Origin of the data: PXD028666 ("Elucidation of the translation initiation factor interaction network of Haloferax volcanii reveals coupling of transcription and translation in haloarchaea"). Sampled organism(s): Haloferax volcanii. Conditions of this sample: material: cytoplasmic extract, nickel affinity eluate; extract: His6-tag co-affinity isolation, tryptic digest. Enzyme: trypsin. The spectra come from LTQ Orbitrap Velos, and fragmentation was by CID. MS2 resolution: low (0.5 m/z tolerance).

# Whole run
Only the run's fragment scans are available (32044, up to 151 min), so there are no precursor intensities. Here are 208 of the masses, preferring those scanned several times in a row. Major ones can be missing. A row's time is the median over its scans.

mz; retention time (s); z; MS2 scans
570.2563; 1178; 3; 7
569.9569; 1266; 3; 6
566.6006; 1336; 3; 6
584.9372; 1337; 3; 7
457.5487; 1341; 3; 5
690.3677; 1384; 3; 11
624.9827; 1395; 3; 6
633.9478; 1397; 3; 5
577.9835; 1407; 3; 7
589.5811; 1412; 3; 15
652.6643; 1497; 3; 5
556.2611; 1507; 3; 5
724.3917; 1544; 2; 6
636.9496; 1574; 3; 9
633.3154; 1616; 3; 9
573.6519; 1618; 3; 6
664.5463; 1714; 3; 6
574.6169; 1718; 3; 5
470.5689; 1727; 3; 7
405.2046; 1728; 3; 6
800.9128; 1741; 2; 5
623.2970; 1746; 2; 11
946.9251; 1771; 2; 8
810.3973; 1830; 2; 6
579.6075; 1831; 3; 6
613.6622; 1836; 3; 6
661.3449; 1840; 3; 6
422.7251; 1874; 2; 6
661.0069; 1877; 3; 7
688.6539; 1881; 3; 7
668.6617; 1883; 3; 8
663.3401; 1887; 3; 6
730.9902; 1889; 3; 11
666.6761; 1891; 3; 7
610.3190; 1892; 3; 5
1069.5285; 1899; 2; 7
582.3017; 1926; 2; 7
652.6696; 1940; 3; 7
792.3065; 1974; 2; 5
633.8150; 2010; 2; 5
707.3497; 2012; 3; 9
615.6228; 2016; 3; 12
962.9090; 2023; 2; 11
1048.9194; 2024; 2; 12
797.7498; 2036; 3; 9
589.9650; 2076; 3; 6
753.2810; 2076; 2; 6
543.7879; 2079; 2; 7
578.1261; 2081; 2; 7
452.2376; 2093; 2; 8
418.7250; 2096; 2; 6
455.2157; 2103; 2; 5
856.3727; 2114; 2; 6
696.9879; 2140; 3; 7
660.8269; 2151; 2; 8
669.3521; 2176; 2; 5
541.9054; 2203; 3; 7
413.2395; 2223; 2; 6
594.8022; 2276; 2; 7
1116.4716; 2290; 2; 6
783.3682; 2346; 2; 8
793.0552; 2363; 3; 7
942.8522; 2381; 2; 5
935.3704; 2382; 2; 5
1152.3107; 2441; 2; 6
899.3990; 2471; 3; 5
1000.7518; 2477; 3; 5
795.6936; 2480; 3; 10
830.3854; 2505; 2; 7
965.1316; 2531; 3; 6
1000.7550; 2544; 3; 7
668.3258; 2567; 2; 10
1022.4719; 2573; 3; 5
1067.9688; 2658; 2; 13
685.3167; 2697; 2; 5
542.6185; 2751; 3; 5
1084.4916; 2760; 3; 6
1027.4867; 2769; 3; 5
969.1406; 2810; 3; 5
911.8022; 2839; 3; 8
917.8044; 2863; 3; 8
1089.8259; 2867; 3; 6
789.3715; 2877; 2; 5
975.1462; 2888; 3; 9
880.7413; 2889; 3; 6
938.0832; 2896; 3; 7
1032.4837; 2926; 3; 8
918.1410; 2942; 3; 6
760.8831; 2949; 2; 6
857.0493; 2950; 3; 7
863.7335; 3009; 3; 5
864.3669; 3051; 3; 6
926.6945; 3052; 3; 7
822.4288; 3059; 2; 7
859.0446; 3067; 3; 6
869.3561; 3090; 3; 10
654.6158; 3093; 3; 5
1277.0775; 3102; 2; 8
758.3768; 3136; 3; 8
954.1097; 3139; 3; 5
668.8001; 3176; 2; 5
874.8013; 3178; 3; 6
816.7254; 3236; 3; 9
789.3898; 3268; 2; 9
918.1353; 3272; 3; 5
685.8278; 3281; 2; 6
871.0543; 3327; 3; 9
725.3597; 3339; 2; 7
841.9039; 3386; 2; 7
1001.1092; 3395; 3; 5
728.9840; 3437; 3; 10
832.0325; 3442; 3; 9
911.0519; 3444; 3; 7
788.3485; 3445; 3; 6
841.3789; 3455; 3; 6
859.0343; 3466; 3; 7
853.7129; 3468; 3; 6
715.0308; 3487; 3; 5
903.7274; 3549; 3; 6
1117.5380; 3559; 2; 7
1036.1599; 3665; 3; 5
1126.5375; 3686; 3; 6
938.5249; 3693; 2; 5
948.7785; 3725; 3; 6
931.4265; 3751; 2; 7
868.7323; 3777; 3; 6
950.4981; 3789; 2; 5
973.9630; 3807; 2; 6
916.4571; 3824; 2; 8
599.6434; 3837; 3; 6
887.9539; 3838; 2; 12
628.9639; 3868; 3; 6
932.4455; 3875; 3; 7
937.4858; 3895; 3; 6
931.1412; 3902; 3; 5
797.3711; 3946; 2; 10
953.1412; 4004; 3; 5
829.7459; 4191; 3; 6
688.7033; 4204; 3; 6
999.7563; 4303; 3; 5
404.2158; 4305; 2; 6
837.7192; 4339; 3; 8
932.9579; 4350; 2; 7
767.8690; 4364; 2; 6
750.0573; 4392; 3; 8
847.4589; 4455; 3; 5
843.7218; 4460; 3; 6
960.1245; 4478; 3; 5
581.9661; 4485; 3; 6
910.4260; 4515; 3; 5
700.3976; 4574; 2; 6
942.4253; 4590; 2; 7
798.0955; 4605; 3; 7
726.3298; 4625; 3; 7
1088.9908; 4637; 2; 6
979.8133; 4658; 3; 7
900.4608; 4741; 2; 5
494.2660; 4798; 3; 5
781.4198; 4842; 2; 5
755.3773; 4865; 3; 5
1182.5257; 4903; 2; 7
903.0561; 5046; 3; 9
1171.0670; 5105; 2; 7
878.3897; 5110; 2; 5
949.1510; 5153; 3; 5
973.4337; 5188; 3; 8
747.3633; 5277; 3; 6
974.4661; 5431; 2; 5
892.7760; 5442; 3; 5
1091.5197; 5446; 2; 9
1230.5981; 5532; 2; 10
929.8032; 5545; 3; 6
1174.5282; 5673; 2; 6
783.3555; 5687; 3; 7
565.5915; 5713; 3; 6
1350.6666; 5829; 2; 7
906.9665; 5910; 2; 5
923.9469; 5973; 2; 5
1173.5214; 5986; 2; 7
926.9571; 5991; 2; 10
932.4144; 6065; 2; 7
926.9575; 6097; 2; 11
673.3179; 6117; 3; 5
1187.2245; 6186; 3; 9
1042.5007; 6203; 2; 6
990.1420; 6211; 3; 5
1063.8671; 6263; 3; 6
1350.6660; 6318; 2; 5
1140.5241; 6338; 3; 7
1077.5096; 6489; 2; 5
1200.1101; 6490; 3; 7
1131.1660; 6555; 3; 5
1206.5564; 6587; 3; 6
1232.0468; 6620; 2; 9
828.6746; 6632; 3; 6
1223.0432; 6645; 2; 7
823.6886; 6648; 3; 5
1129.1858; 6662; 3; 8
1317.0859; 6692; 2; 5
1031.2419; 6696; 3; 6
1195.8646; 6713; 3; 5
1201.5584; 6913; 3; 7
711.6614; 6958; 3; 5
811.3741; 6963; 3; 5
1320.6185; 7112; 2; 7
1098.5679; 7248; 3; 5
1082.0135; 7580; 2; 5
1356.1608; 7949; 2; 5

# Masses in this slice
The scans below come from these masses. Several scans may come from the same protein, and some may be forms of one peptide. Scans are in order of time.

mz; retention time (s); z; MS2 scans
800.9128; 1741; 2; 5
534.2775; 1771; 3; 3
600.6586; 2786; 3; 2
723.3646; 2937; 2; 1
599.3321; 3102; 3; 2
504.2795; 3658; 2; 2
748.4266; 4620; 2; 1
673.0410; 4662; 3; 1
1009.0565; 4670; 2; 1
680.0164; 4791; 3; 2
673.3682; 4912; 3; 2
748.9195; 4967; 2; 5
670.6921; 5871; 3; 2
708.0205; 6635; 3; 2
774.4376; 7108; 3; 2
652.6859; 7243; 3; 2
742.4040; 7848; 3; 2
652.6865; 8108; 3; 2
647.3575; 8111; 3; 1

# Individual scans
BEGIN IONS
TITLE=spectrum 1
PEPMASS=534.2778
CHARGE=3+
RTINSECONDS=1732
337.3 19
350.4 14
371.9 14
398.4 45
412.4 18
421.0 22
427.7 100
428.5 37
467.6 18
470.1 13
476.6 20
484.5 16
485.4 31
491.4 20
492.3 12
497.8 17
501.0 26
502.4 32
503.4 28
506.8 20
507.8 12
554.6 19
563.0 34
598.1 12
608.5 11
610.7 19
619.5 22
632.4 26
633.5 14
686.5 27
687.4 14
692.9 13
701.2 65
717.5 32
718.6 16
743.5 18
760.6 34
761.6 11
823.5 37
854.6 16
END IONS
Putative IDs:
1. EAYLRAHQENLTR	99%
Source protein: HAD family hydrolase (JK351_13100, A0A8T5C3H3)
Matched peaks: 632.4 [y_5] | 760.6 [y_6] | 563.0 [y_9²⁺] | 619.5 [y_10²⁺] | 701.2 [y_11²⁺] | 598.1 [b_10-H2O²⁺] | 761.6 [y_6 13C]

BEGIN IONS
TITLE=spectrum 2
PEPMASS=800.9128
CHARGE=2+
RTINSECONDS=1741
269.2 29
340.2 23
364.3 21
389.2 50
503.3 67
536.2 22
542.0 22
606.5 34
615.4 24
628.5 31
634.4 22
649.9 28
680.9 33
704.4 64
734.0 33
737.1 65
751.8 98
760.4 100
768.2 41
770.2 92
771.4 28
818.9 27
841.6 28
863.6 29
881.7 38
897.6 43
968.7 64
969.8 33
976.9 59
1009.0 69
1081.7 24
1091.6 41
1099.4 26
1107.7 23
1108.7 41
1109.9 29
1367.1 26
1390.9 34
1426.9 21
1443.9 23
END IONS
Putative IDs:
1. EAYLRAHQENLTR	99%
Source protein: HAD family hydrolase (JK351_13100, A0A8T5C3H3)
Matched peaks: 389.2 [y_3] | 503.3 [y_4] | 760.4 [y_6] | 897.6 [y_7] | 968.7 [y_8] | 364.3 [b_3] | 704.4 [b_6] | 841.6 [b_7] | 1426.9 [b_12] | 1107.7 [y_9-NH3] | 1081.7 [b_9-NH3] | 615.4 [b_5-H2O or y_5-NH3] | 969.8 [y_8 13C]

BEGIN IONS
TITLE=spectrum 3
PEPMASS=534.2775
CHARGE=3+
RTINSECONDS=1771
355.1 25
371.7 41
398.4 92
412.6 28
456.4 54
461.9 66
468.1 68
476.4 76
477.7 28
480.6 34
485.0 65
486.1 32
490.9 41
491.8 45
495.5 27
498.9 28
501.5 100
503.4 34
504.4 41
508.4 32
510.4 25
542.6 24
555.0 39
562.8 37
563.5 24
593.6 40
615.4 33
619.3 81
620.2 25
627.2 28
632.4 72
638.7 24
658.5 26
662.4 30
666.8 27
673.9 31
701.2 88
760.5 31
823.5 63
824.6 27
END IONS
Same precursor as scan 1. Recurring here: scan 1's y_5, y_6, y_9²⁺, y_10²⁺ and y_11²⁺.
Putative IDs:
1. EAYLRAHQENLTR	99%
Source protein: HAD family hydrolase (JK351_13100, A0A8T5C3H3)
Matched peaks: 503.4 [y_4] | 632.4 [y_5] | 760.5 [y_6] | 485.0 [y_8²⁺] | 562.8 [y_9²⁺] | 619.3 [y_10²⁺] | 701.2 [y_11²⁺] | 412.6 [b_7-H2O²⁺]

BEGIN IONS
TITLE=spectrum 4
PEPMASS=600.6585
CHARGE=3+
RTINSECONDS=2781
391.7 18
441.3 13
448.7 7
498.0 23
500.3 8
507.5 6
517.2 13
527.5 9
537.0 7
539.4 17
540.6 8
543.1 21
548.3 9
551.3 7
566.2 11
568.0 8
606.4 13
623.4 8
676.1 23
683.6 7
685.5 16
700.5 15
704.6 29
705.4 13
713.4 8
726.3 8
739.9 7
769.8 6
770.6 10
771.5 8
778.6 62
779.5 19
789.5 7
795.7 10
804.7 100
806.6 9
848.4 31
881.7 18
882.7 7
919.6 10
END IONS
Putative IDs:
1. VVRGSDAPVLTVRQESS	99%
Source protein: Universal stress protein (JK351_00455, A0A8T5CJH1)
Matched peaks: 606.4 [y_5] | 705.4 [y_6] | 806.6 [y_7] | 919.6 [y_8] | 568.0 [y_16³⁺] | 685.5 [b_7] | 391.7 [b_8²⁺] | 881.7 [b_9] | 441.3 [b_9²⁺] | 498.0 [b_10²⁺] | 548.3 [b_11²⁺] | 676.1 [b_13²⁺] | 739.9 [b_14²⁺] | 804.7 [b_15²⁺] | 848.4 [b_16²⁺] | 789.5 [y_7-NH3] | 539.4 [b_11-H2O²⁺] | 795.7 [b_15-H2O²⁺] | 882.7 [b_9 13C]

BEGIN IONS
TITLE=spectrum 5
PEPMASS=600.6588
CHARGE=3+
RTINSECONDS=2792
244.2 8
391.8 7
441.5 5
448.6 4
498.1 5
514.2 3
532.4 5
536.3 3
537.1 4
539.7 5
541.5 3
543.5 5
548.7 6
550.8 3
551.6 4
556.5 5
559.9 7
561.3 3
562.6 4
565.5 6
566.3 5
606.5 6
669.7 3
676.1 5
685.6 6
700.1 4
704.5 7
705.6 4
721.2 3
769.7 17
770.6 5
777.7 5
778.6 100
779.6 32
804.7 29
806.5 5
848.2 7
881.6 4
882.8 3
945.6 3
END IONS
Same precursor as scan 4 and at about the same time. Recurring here: scan 4's b_9²⁺, b_10²⁺, b_11²⁺, b_13²⁺, b_15²⁺, b_16²⁺, y_5 and y_7.
Putative IDs:
1. VVRGSDAPVLTVRQESS	99%
Source protein: Universal stress protein (JK351_00455, A0A8T5CJH1)
Matched peaks: 606.5 [y_5] | 806.5 [y_7] | 685.6 [b_7] | 391.8 [b_8²⁺] | 881.6 [b_9] | 441.5 [b_9²⁺] | 498.1 [b_10²⁺] | 548.7 [b_11²⁺] | 676.1 [b_13²⁺] | 804.7 [b_15²⁺] | 848.2 [b_16²⁺] | 882.8 [b_9 13C]

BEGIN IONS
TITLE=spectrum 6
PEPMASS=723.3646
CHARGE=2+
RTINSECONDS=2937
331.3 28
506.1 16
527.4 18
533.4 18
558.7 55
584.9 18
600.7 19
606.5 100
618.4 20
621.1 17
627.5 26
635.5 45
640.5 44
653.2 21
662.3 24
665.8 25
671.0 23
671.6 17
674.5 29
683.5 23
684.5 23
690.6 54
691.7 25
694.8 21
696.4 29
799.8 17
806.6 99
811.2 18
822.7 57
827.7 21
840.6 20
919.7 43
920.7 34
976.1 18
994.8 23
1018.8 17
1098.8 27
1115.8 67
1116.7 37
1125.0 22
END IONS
Relative to scan 4, this peptide measures about 354.24 Da lighter. The peaks in common include scan 4's y_5, y_7 and y_8. Moved by the same mass, divided by the ion's charge: scan 4's b_7 to 331.3 (b_4 here), b_9 to 527.4 (b_6 here), b_15²⁺ to 627.5 (b_12²⁺ here), b_16²⁺ to 671.0 (b_13²⁺ here).
Putative IDs:
1. GSDAPVLTVRQESS	99%
Source protein: Universal stress protein (JK351_00455, A0A8T5CJH1)
Matched peaks: 606.5 [y_5] | 806.6 [y_7] | 919.7 [y_8] | 1018.8 [y_9] | 1115.8 [y_10] | 558.7 [y_10²⁺] | 331.3 [b_4] | 527.4 [b_6] | 640.5 [b_7] | 840.6 [b_9] | 627.5 [b_12²⁺] | 671.0 [b_13²⁺] | 1098.8 [y_10-NH3] | 822.7 [b_9-H2O] | 1116.7 [y_10 13C]

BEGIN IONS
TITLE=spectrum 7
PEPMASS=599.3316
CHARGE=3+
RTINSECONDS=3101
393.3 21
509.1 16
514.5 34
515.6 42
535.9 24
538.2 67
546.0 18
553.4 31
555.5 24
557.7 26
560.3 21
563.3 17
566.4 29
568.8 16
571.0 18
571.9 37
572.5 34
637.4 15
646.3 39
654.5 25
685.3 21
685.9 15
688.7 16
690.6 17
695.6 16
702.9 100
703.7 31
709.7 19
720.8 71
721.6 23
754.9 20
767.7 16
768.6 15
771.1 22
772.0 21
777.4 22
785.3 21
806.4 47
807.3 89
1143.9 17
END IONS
Putative IDs:
1. AIAHIHRDDLPAELPK	99%
Source protein: HAD family hydrolase (JK351_13100, A0A8T5C3H3)
Matched peaks: 654.5 [y_6] | 767.7 [y_7] | 646.3 [y_11²⁺] | 702.9 [y_12²⁺] | 771.1 [y_13²⁺] | 514.5 [y_13³⁺] | 806.4 [y_14²⁺] | 538.2 [y_14³⁺] | 393.3 [b_4] | 515.6 [b_9²⁺] | 571.9 [b_10²⁺] | 720.8 [b_13²⁺] | 777.4 [b_14²⁺]

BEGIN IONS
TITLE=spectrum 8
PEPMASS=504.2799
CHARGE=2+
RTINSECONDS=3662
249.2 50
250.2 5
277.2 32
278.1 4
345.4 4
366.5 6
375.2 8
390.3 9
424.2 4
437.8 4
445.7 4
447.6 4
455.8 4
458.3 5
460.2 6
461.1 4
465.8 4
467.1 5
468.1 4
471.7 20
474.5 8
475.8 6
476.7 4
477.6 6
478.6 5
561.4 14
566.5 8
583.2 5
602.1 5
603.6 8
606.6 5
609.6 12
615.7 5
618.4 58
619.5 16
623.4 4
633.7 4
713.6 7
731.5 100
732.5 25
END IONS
Putative IDs:
1. YLIGSVAER	75%
2. YLLGSVAER	25%
Source protein: Universal stress protein (JK351_00455, A0A8T5CJH1)
Matched peaks under the best match: 375.2 [y_3] | 561.4 [y_5] | 618.4 [y_6] | 731.5 [y_7] | 277.2 [b_2] | 390.3 [b_3] | 713.6 [y_7-H2O] | 249.2 [a_2] | 619.5 [y_6 13C] | 732.5 [y_7 13C]

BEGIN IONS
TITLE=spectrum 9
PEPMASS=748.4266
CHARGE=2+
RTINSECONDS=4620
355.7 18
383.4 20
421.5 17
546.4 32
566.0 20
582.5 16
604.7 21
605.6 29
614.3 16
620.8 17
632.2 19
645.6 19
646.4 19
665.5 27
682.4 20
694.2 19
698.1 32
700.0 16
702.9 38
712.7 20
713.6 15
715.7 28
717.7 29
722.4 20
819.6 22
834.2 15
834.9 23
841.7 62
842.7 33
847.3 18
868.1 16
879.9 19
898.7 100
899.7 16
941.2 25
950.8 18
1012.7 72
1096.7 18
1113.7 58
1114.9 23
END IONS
Putative IDs:
1. VGLLTNGPVVAQEAK	99%
Source protein: HAD family hydrolase (JK351_13100, A0A8T5C3H3)
Matched peaks: 546.4 [y_5] | 645.6 [y_6] | 841.7 [y_8] | 421.5 [y_8²⁺] | 898.7 [y_9] | 1012.7 [y_10] | 1113.7 [y_11] | 614.3 [y_12²⁺] | 383.4 [b_4] | 950.8 [b_10] | 1096.7 [y_11-NH3] | 842.7 [y_8 13C] | 899.7 [y_9 13C] | 1114.9 [y_11 13C]

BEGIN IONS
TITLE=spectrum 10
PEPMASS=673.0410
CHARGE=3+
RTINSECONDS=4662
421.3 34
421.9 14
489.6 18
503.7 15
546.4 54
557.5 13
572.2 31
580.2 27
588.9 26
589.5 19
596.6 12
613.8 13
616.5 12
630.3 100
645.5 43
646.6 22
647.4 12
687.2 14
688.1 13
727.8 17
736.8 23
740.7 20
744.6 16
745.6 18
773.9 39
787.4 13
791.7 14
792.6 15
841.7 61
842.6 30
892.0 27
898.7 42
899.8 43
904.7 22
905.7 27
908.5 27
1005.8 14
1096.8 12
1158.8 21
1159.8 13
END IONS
Compared with scan 9, the neutral mass is about 521.26 Da heavier. The peaks in common include scan 9's y_5, y_6, y_8, y_8²⁺ and y_9. Moved by the same mass: that scan's b_4 to 904.7 (b_8 here).
Putative IDs:
1. TTYRVGLLTNGPVVAQEAK	99%
Source protein: HAD family hydrolase (JK351_13100, A0A8T5C3H3)
Matched peaks: 546.4 [y_5] | 645.5 [y_6] | 744.6 [y_7] | 841.7 [y_8] | 421.3 [y_8²⁺] | 898.7 [y_9] | 557.5 [y_11²⁺] | 908.5 [y_17²⁺] | 791.7 [b_7] | 904.7 [b_8] | 1005.8 [b_9] | 503.7 [b_9²⁺] | 588.9 [b_11²⁺] | 687.2 [b_13²⁺] | 736.8 [b_14²⁺] | 1096.8 [y_11-NH3] | 1158.8 [b_11-H2O] | 580.2 [b_11-H2O²⁺] | 727.8 [b_14-H2O²⁺] | 646.6 [y_6 13C] | 842.6 [y_8 13C] | 1159.8 [b_11-H2O 13C]

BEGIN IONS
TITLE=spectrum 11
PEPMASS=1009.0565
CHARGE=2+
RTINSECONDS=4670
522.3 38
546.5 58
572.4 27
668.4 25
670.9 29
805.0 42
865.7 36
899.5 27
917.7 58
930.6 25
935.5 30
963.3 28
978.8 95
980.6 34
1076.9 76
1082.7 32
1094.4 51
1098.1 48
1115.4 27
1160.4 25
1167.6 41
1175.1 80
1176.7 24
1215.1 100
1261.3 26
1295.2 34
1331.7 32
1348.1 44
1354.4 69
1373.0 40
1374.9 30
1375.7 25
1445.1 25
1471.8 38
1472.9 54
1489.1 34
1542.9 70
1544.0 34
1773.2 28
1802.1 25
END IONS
Putative IDs:
1. TTYRVGLLTNGPVVAQEAK	90%
Source protein: HAD family hydrolase (JK351_13100, A0A8T5C3H3)
Matched peaks: 546.5 [y_5] | 522.3 [b_4] | 1176.7 [b_11] | 1373.0 [b_13] | 1471.8 [b_14] | 1542.9 [b_15] | 899.5 [y_17-H2O²⁺ or y_17-NH3²⁺] | 1544.0 [b_15 13C]

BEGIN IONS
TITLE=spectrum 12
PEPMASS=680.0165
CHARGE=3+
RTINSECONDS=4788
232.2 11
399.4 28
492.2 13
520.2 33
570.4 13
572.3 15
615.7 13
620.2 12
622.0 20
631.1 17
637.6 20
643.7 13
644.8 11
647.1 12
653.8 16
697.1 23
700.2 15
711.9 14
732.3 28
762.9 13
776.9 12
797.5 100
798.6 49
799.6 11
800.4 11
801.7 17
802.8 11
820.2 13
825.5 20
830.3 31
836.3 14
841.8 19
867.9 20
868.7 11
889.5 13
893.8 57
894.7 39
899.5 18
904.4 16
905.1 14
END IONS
Putative IDs:
1. DHFDTALVTGALPAGKPDGR	99%
Source protein: HAD family hydrolase (JK351_13100, A0A8T5C3H3)
Matched peaks: 232.2 [y_2] | 572.3 [y_5] | 797.5 [y_8] | 399.4 [y_8²⁺] | 570.4 [y_12²⁺] | 620.2 [y_13²⁺] | 711.9 [y_15²⁺] | 820.2 [y_17²⁺] | 893.8 [y_18²⁺] | 899.5 [b_8] | 904.4 [b_18²⁺] | 520.2 [y_11²⁺ or b_10-H2O²⁺] | 798.6 [y_8 13C]

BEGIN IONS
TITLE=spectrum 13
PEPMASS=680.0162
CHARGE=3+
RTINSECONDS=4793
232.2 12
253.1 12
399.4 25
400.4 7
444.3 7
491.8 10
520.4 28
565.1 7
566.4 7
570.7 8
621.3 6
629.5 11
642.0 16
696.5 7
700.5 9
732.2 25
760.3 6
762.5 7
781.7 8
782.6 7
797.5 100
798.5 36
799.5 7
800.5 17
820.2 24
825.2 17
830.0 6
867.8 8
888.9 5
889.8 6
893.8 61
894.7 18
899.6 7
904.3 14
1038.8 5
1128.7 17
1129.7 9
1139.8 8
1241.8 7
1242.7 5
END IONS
The same precursor as scan 12 and at about the same time. Recurring here: that scan's b_8, b_18²⁺, y_2, y_8, y_8²⁺, y_12²⁺, y_17²⁺ and y_18²⁺.
Putative IDs:
1. DHFDTALVTGALPAGKPDGR	99%
Source protein: HAD family hydrolase (JK351_13100, A0A8T5C3H3)
Matched peaks: 232.2 [y_2] | 444.3 [y_4] | 629.5 [y_6] | 700.5 [y_7] | 797.5 [y_8] | 399.4 [y_8²⁺] | 1038.8 [y_11] | 1139.8 [y_12] | 570.7 [y_12²⁺] | 762.5 [y_16²⁺] | 820.2 [y_17²⁺] | 893.8 [y_18²⁺] | 642.0 [y_19³⁺] | 253.1 [b_2] | 800.5 [b_7] | 899.6 [b_8] | 1128.7 [b_11] | 1241.8 [b_12] | 621.3 [b_12²⁺] | 904.3 [b_18²⁺] | 696.5 [b_14-H2O²⁺] | 798.5 [y_8 13C] | 1129.7 [b_11 13C] | 1242.7 [b_12 13C]

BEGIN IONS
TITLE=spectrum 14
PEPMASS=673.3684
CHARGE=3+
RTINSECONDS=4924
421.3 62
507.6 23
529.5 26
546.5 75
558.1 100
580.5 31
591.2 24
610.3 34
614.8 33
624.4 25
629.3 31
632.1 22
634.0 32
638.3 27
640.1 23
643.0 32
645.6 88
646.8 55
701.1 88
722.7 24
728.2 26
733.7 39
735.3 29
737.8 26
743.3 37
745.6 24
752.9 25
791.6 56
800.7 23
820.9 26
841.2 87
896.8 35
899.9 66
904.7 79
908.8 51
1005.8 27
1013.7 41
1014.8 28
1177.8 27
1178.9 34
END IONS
Against scan 10, this peptide measures about 0.98 Da heavier. Recurring here: scan 10's b_7, b_8, b_9, y_5, y_6 and y_17²⁺.
Putative IDs:
1. TTYRVGLLTN[Deamidated]GPVVAQEAK	85%
Source protein: HAD family hydrolase (JK351_13100, A0A8T5C3H3)
Matched peaks: 546.5 [y_5] | 645.6 [y_6] | 1013.7 [y_10] | 507.6 [y_10²⁺] | 558.1 [y_11²⁺] | 614.8 [y_12²⁺] | 908.8 [y_17²⁺] | 640.1 [y_18³⁺] | 791.6 [b_7] | 904.7 [b_8] | 1005.8 [b_9] | 1177.8 [b_11] | 638.3 [b_12²⁺] | 529.5 [y_5-NH3] | 728.2 [b_14-H2O²⁺] | 1014.8 [y_10 13C]

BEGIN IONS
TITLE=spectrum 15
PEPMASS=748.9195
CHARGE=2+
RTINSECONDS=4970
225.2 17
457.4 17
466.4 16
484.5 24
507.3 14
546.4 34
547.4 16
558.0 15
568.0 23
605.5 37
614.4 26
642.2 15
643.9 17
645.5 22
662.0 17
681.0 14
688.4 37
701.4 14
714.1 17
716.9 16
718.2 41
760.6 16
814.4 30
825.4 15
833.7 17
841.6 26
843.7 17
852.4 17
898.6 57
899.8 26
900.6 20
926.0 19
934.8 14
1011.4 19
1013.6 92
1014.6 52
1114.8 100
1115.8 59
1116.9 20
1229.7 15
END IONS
Against scan 9, the neutral mass is about 0.99 Da heavier. Recurring here: that scan's y_5, y_6, y_8, y_9 and y_12²⁺.
Putative IDs:
1. VGLLTN[Deamidated]GPVVAQEAK	99%
Source protein: HAD family hydrolase (JK351_13100, A0A8T5C3H3)
Matched peaks: 546.4 [y_5] | 645.5 [y_6] | 841.6 [y_8] | 898.6 [y_9] | 1013.6 [y_10] | 507.3 [y_10²⁺] | 1114.8 [y_11] | 558.0 [y_11²⁺] | 614.4 [y_12²⁺] | 484.5 [b_5] | 457.4 [y_4-H2O] | 605.5 [y_12-H2O²⁺] | 662.0 [y_13-H2O²⁺] | 466.4 [b_5-H2O] | 547.4 [y_5 13C] | 1014.6 [y_10 13C] | 1115.8 [y_11 13C]

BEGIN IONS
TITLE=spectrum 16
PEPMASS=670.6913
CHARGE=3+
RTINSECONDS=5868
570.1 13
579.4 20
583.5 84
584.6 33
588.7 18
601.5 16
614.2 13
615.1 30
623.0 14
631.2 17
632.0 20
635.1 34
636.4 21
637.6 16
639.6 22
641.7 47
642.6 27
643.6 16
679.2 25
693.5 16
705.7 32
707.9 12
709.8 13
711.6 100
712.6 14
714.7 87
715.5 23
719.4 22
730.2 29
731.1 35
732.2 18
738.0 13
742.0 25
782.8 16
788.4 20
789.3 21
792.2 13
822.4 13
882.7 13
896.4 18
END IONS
Putative IDs:
1. DRETILSEAAAAAGAPPLTR	90%
Source protein: HAD family hydrolase (JK351_13100, A0A8T5C3H3)
Matched peaks: 583.5 [y_5] | 711.6 [y_7] | 579.4 [b_11²⁺] | 615.1 [b_12²⁺] | 679.2 [b_14²⁺] | 714.7 [b_15²⁺] | 641.7 [b_13-H2O²⁺ or y_14²⁺] | 584.6 [y_5 13C] | 712.6 [y_7 13C]

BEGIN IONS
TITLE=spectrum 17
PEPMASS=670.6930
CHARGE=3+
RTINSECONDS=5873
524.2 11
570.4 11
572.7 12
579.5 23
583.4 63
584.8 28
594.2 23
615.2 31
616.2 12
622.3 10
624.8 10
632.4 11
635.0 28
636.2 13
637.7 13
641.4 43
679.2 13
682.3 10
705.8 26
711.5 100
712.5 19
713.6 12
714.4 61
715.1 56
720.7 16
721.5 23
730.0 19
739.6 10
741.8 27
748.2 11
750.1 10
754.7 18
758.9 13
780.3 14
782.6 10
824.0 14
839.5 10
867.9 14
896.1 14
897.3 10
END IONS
The same precursor as scan 16 and at about the same time. Shared peaks include that scan's b_11²⁺, b_14²⁺, b_15²⁺, y_5 and y_7.
Putative IDs:
1. DRETILSEAAAAAGAPPLTR	90%
Source protein: HAD family hydrolase (JK351_13100, A0A8T5C3H3)
Matched peaks: 583.4 [y_5] | 711.5 [y_7] | 782.6 [y_8] | 579.5 [b_11²⁺] | 679.2 [b_14²⁺] | 714.4 [b_15²⁺] | 867.9 [b_18²⁺] | 615.2 [b_12²⁺ or b_5] | 641.4 [b_13-H2O²⁺ or y_14²⁺] | 712.5 [y_7 13C]

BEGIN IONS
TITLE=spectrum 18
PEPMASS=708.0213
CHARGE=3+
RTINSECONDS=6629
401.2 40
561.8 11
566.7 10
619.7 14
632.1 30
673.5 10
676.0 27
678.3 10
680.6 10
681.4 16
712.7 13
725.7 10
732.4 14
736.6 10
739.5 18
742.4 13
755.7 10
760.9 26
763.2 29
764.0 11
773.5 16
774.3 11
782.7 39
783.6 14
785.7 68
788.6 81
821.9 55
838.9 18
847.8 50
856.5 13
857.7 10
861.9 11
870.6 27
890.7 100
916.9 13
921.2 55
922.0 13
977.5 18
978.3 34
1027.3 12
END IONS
Putative IDs:
1. APIFETLLDEHGSPVDPER	99%
Source protein: HAD family hydrolase (JK351_13100, A0A8T5C3H3)
Matched peaks: 401.2 [y_3] | 856.5 [y_8] | 561.8 [y_10²⁺] | 619.7 [y_11²⁺] | 676.0 [y_12²⁺] | 732.4 [y_13²⁺] | 782.7 [y_14²⁺] | 847.8 [y_15²⁺] | 921.2 [y_16²⁺] | 977.5 [y_17²⁺] | 861.9 [b_16²⁺]

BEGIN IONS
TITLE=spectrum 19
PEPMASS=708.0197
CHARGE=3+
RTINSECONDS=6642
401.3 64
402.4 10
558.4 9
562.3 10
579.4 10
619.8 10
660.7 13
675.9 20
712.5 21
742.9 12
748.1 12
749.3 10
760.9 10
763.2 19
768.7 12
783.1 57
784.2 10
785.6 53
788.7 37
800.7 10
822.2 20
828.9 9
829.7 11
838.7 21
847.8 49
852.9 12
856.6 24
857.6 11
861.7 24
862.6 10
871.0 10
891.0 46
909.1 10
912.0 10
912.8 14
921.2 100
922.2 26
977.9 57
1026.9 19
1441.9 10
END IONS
The same precursor as scan 18 and at about the same time. The peaks in common include that scan's b_16²⁺, y_3, y_8, y_12²⁺, y_14²⁺, y_15²⁺, y_16²⁺ and y_17²⁺.
Putative IDs:
1. APIFETLLDEHGSPVDPER	90%
Source protein: HAD family hydrolase (JK351_13100, A0A8T5C3H3)
Matched peaks: 401.3 [y_3] | 712.5 [y_6] | 856.6 [y_8] | 675.9 [y_12²⁺] | 783.1 [y_14²⁺] | 847.8 [y_15²⁺] | 921.2 [y_16²⁺] | 977.9 [y_17²⁺] | 558.4 [b_5] | 861.7 [b_16²⁺] | 838.7 [y_15-H2O²⁺ or y_8-H2O] | 402.4 [y_3 13C] | 857.6 [y_8 13C]

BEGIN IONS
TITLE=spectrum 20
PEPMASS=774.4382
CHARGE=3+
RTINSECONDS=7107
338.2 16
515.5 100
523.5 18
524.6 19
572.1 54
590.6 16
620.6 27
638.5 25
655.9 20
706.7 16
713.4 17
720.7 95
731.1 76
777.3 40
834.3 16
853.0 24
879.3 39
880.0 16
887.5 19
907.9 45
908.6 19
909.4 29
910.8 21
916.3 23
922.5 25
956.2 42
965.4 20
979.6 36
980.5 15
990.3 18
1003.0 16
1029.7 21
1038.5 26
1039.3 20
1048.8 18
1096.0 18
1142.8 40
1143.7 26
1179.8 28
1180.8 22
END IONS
Relative to scan 7, this peptide measures about 525.32 Da heavier. Recurring here: that scan's b_9²⁺, b_10²⁺, b_13²⁺ and b_14²⁺. Moved by the same mass, divided by the ion's charge: that scan's y_6 to 1179.8 (y_11 here), y_11²⁺ to 908.6 (y_16²⁺ here), y_12²⁺ to 965.4 (y_17²⁺ here), y_14³⁺ to 713.4 (y_19³⁺ here).
Putative IDs:
1. AIAHIHRDDLPAELPKLLADL	99%
Source protein: HAD family hydrolase (JK351_13100, A0A8T5C3H3)
Matched peaks: 1179.8 [y_11] | 590.6 [y_11²⁺] | 908.6 [y_16²⁺] | 965.4 [y_17²⁺] | 713.4 [y_19³⁺] | 1029.7 [b_9] | 515.5 [b_9²⁺] | 1142.8 [b_10] | 572.1 [b_10²⁺] | 620.6 [b_11²⁺] | 655.9 [b_12²⁺] | 720.7 [b_13²⁺] | 777.3 [b_14²⁺] | 1003.0 [b_18²⁺] | 1038.5 [b_19²⁺] | 1096.0 [b_20²⁺] | 731.1 [b_20³⁺] | 1143.7 [b_10 13C] | 1180.8 [y_11 13C]

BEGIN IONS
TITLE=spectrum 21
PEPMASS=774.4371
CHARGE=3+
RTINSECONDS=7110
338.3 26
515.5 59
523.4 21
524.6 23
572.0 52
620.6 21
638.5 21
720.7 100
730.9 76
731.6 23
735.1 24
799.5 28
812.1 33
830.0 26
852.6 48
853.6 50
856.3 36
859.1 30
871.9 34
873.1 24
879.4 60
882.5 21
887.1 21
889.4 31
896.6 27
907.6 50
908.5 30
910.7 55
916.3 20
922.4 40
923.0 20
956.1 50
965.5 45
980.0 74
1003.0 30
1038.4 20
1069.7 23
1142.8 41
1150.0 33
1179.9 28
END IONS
The same precursor as scan 20 and at about the same time. The peaks in common include that scan's b_10, b_10²⁺, b_11²⁺, b_13²⁺, b_18²⁺, b_19²⁺, y_11 and y_17²⁺.
Putative IDs:
1. AIAHIHRDDLPAELPKLLADL	99%
Source protein: HAD family hydrolase (JK351_13100, A0A8T5C3H3)
Matched peaks: 882.5 [y_8] | 1179.9 [y_11] | 965.5 [y_17²⁺] | 799.5 [b_7] | 515.5 [b_9²⁺] | 1142.8 [b_10] | 572.0 [b_10²⁺] | 620.6 [b_11²⁺] | 720.7 [b_13²⁺] | 889.4 [b_16²⁺] | 1003.0 [b_18²⁺] | 1038.4 [b_19²⁺] | 896.6 [b_8-H2O]

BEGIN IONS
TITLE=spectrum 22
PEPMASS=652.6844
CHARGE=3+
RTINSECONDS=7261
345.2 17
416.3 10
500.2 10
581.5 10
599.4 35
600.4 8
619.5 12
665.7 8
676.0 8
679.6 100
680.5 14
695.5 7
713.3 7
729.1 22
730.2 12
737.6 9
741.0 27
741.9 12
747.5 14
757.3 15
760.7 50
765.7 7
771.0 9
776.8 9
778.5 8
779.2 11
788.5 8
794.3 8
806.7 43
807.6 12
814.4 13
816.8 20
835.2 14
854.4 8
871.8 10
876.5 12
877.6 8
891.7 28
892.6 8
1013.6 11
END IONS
Putative IDs:
1. ITDAVVPVEGVEAM[Oxidation]LAGLR	99%
Source protein: HAD family hydrolase (JK351_13100, A0A8T5C3H3)
Matched peaks: 345.2 [y_3] | 416.3 [y_4] | 747.5 [y_7] | 876.5 [y_8] | 581.5 [y_11²⁺] | 679.6 [y_13²⁺] | 729.1 [y_14²⁺] | 778.5 [y_15²⁺] | 814.4 [y_16²⁺] | 871.8 [y_17²⁺] | 500.2 [b_5] | 599.4 [b_6] | 771.0 [b_15²⁺] | 806.7 [b_16²⁺] | 835.2 [b_17²⁺] | 891.7 [b_18²⁺] | 600.4 [b_6 13C] | 877.6 [y_8 13C]

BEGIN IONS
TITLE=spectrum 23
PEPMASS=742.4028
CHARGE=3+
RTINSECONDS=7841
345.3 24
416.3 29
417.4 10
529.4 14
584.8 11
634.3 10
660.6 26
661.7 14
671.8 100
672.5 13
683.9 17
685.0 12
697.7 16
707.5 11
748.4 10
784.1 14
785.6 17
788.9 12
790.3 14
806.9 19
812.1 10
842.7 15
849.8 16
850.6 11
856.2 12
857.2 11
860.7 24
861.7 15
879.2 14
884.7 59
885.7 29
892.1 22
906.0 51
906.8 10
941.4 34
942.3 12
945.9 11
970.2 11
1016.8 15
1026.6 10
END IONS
Against scan 22, this peptide measures about 269.16 Da heavier. Shared peaks include scan 22's y_3 and y_4. Shifted by that mass, divided by the ion's charge: that scan's b_16²⁺ to 941.4 (b_18²⁺ here), y_7 to 1016.8 (y_10 here).
Putative IDs:
1. ERITDAVVPVEGVEAMLAGLR	99%
Source protein: HAD family hydrolase (JK351_13100, A0A8T5C3H3)
Matched peaks: 345.3 [y_3] | 416.3 [y_4] | 529.4 [y_5] | 660.6 [y_6] | 860.7 [y_8] | 1016.8 [y_10] | 671.8 [y_13²⁺] | 785.6 [b_7] | 884.7 [b_8] | 634.3 [b_12²⁺] | 683.9 [b_13²⁺] | 941.4 [b_18²⁺] | 842.7 [y_8-H2O] | 417.4 [y_4 13C] | 661.7 [y_6 13C] | 861.7 [y_8 13C] | 885.7 [b_8 13C]

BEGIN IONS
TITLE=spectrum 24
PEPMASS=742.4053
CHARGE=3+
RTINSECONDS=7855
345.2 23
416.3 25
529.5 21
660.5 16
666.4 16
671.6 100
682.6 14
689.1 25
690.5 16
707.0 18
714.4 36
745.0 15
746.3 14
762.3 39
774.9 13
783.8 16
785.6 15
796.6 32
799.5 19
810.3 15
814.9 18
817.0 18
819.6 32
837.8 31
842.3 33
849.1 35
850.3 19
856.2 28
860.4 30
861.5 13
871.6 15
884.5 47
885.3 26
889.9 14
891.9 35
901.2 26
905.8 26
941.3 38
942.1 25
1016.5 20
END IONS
Same precursor as scan 23 and at about the same time. The peaks in common include that scan's b_18²⁺, y_3, y_4, y_5, y_6, y_8, y_10 and y_13²⁺.
Putative IDs:
1. ERITDAVVPVEGVEAMLAGLR	90%
Source protein: HAD family hydrolase (JK351_13100, A0A8T5C3H3)
Matched peaks: 345.2 [y_3] | 416.3 [y_4] | 529.5 [y_5] | 660.5 [y_6] | 860.4 [y_8] | 1016.5 [y_10] | 671.6 [y_13²⁺] | 884.5 [b_8] | 849.1 [b_16²⁺] | 941.3 [b_18²⁺] | 714.4 [y_7-NH3] | 861.5 [y_8 13C] | 885.3 [b_8 13C]

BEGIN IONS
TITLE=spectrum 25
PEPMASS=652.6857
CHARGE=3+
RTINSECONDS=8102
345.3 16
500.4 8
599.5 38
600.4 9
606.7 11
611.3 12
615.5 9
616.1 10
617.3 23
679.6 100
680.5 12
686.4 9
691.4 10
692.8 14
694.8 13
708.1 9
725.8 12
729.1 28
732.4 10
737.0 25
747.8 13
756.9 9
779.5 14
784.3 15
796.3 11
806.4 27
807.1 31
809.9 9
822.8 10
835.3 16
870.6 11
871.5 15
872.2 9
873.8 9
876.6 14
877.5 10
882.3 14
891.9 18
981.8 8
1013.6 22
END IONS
The same precursor as scan 22, but 14 min later. Recurring here: that scan's b_6, b_17²⁺, b_18²⁺, y_3, y_8, y_13²⁺, y_14²⁺ and y_17²⁺.
Putative IDs:
1. ITDAVVPVEGVEAM[Oxidation]LAGLR	90%
Source protein: HAD family hydrolase (JK351_13100, A0A8T5C3H3)
Matched peaks: 345.3 [y_3] | 876.6 [y_8] | 679.6 [y_13²⁺] | 729.1 [y_14²⁺] | 871.5 [y_17²⁺] | 500.4 [b_5] | 599.5 [b_6] | 981.8 [b_10] | 835.3 [b_17²⁺] | 891.9 [b_18²⁺] | 600.4 [b_6 13C]

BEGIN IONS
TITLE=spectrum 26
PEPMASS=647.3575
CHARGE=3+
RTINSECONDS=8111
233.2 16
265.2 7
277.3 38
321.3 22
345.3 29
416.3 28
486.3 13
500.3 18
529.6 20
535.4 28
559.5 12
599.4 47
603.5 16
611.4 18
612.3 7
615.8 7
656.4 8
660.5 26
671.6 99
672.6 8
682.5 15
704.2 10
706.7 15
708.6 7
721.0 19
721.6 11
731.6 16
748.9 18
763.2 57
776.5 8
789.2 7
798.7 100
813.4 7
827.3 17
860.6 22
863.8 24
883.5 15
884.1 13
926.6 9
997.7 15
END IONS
Compared with scan 22, this peptide measures about 15.98 Da lighter. The peaks in common include scan 22's b_5, b_6, y_3 and y_4. Shifted by that mass, divided by the ion's charge: that scan's b_15²⁺ to 763.2, b_16²⁺ to 798.7, b_17²⁺ to 827.3, b_18²⁺ to 883.5, y_7 to 731.6.
Putative IDs:
1. ITDAVVPVEGVEAMLAGLR	99%
Source protein: HAD family hydrolase (JK351_13100, A0A8T5C3H3)
Matched peaks: 345.3 [y_3] | 416.3 [y_4] | 529.6 [y_5] | 265.2 [y_5²⁺] | 660.5 [y_6] | 731.6 [y_7] | 860.6 [y_8] | 671.6 [y_13²⁺] | 721.0 [y_14²⁺] | 863.8 [y_17²⁺] | 500.3 [b_5] | 599.4 [b_6] | 706.7 [b_14²⁺] | 763.2 [b_15²⁺] | 798.7 [b_16²⁺] | 827.3 [b_17²⁺] | 883.5 [b_18²⁺]

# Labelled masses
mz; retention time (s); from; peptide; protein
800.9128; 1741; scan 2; EAYLRAHQENLTR; HAD family hydrolase (A0A8T5C3H3)
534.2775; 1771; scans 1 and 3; EAYLRAHQENLTR; HAD family hydrolase (A0A8T5C3H3)
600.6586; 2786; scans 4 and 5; VVRGSDAPVLTVRQESS; Universal stress protein (A0A8T5CJH1)
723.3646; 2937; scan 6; GSDAPVLTVRQESS; Universal stress protein (A0A8T5CJH1)
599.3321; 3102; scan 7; AIAHIHRDDLPAELPK; HAD family hydrolase (A0A8T5C3H3)
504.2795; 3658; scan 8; YLIGSVAER (I or L uncertain); Universal stress protein (A0A8T5CJH1)
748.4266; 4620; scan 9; VGLLTNGPVVAQEAK; HAD family hydrolase (A0A8T5C3H3)
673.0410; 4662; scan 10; TTYRVGLLTNGPVVAQEAK; HAD family hydrolase (A0A8T5C3H3)
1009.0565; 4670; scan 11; TTYRVGLLTNGPVVAQEAK; HAD family hydrolase (A0A8T5C3H3)
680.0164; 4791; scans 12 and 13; DHFDTALVTGALPAGKPDGR; HAD family hydrolase (A0A8T5C3H3)
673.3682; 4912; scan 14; TTYRVGLLTN[Deamidated]GPVVAQEAK; HAD family hydrolase (A0A8T5C3H3)
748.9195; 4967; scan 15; VGLLTN[Deamidated]GPVVAQEAK; HAD family hydrolase (A0A8T5C3H3)
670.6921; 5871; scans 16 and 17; DRETILSEAAAAAGAPPLTR; HAD family hydrolase (A0A8T5C3H3)
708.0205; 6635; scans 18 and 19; APIFETLLDEHGSPVDPER; HAD family hydrolase (A0A8T5C3H3)
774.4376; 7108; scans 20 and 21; AIAHIHRDDLPAELPKLLADL; HAD family hydrolase (A0A8T5C3H3)
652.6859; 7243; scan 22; ITDAVVPVEGVEAM[Oxidation]LAGLR; HAD family hydrolase (A0A8T5C3H3)
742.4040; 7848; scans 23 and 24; ERITDAVVPVEGVEAMLAGLR; HAD family hydrolase (A0A8T5C3H3)
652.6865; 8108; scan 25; ITDAVVPVEGVEAM[Oxidation]LAGLR; HAD family hydrolase (A0A8T5C3H3)
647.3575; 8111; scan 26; ITDAVVPVEGVEAMLAGLR; HAD family hydrolase (A0A8T5C3H3)

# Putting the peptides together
- Scans 1, 2, 3, 7, 9, 10, 11, 12, 13, 14, 15, 16, 17, 18, 19, 20, 21, 22, 23, 24, 25 and 26: 10 peptides of HAD family hydrolase (JK351_13100, A0A8T5C3H3). These scans cover residues 20-52, 56-74, 81-120, 128-147 and 199-219 of its 219 residues.
- Scans 4, 5, 6 and 8: 3 peptides of Universal stress protein (JK351_00455, A0A8T5CJH1). These scans cover residues 120-145 of its 145 residues.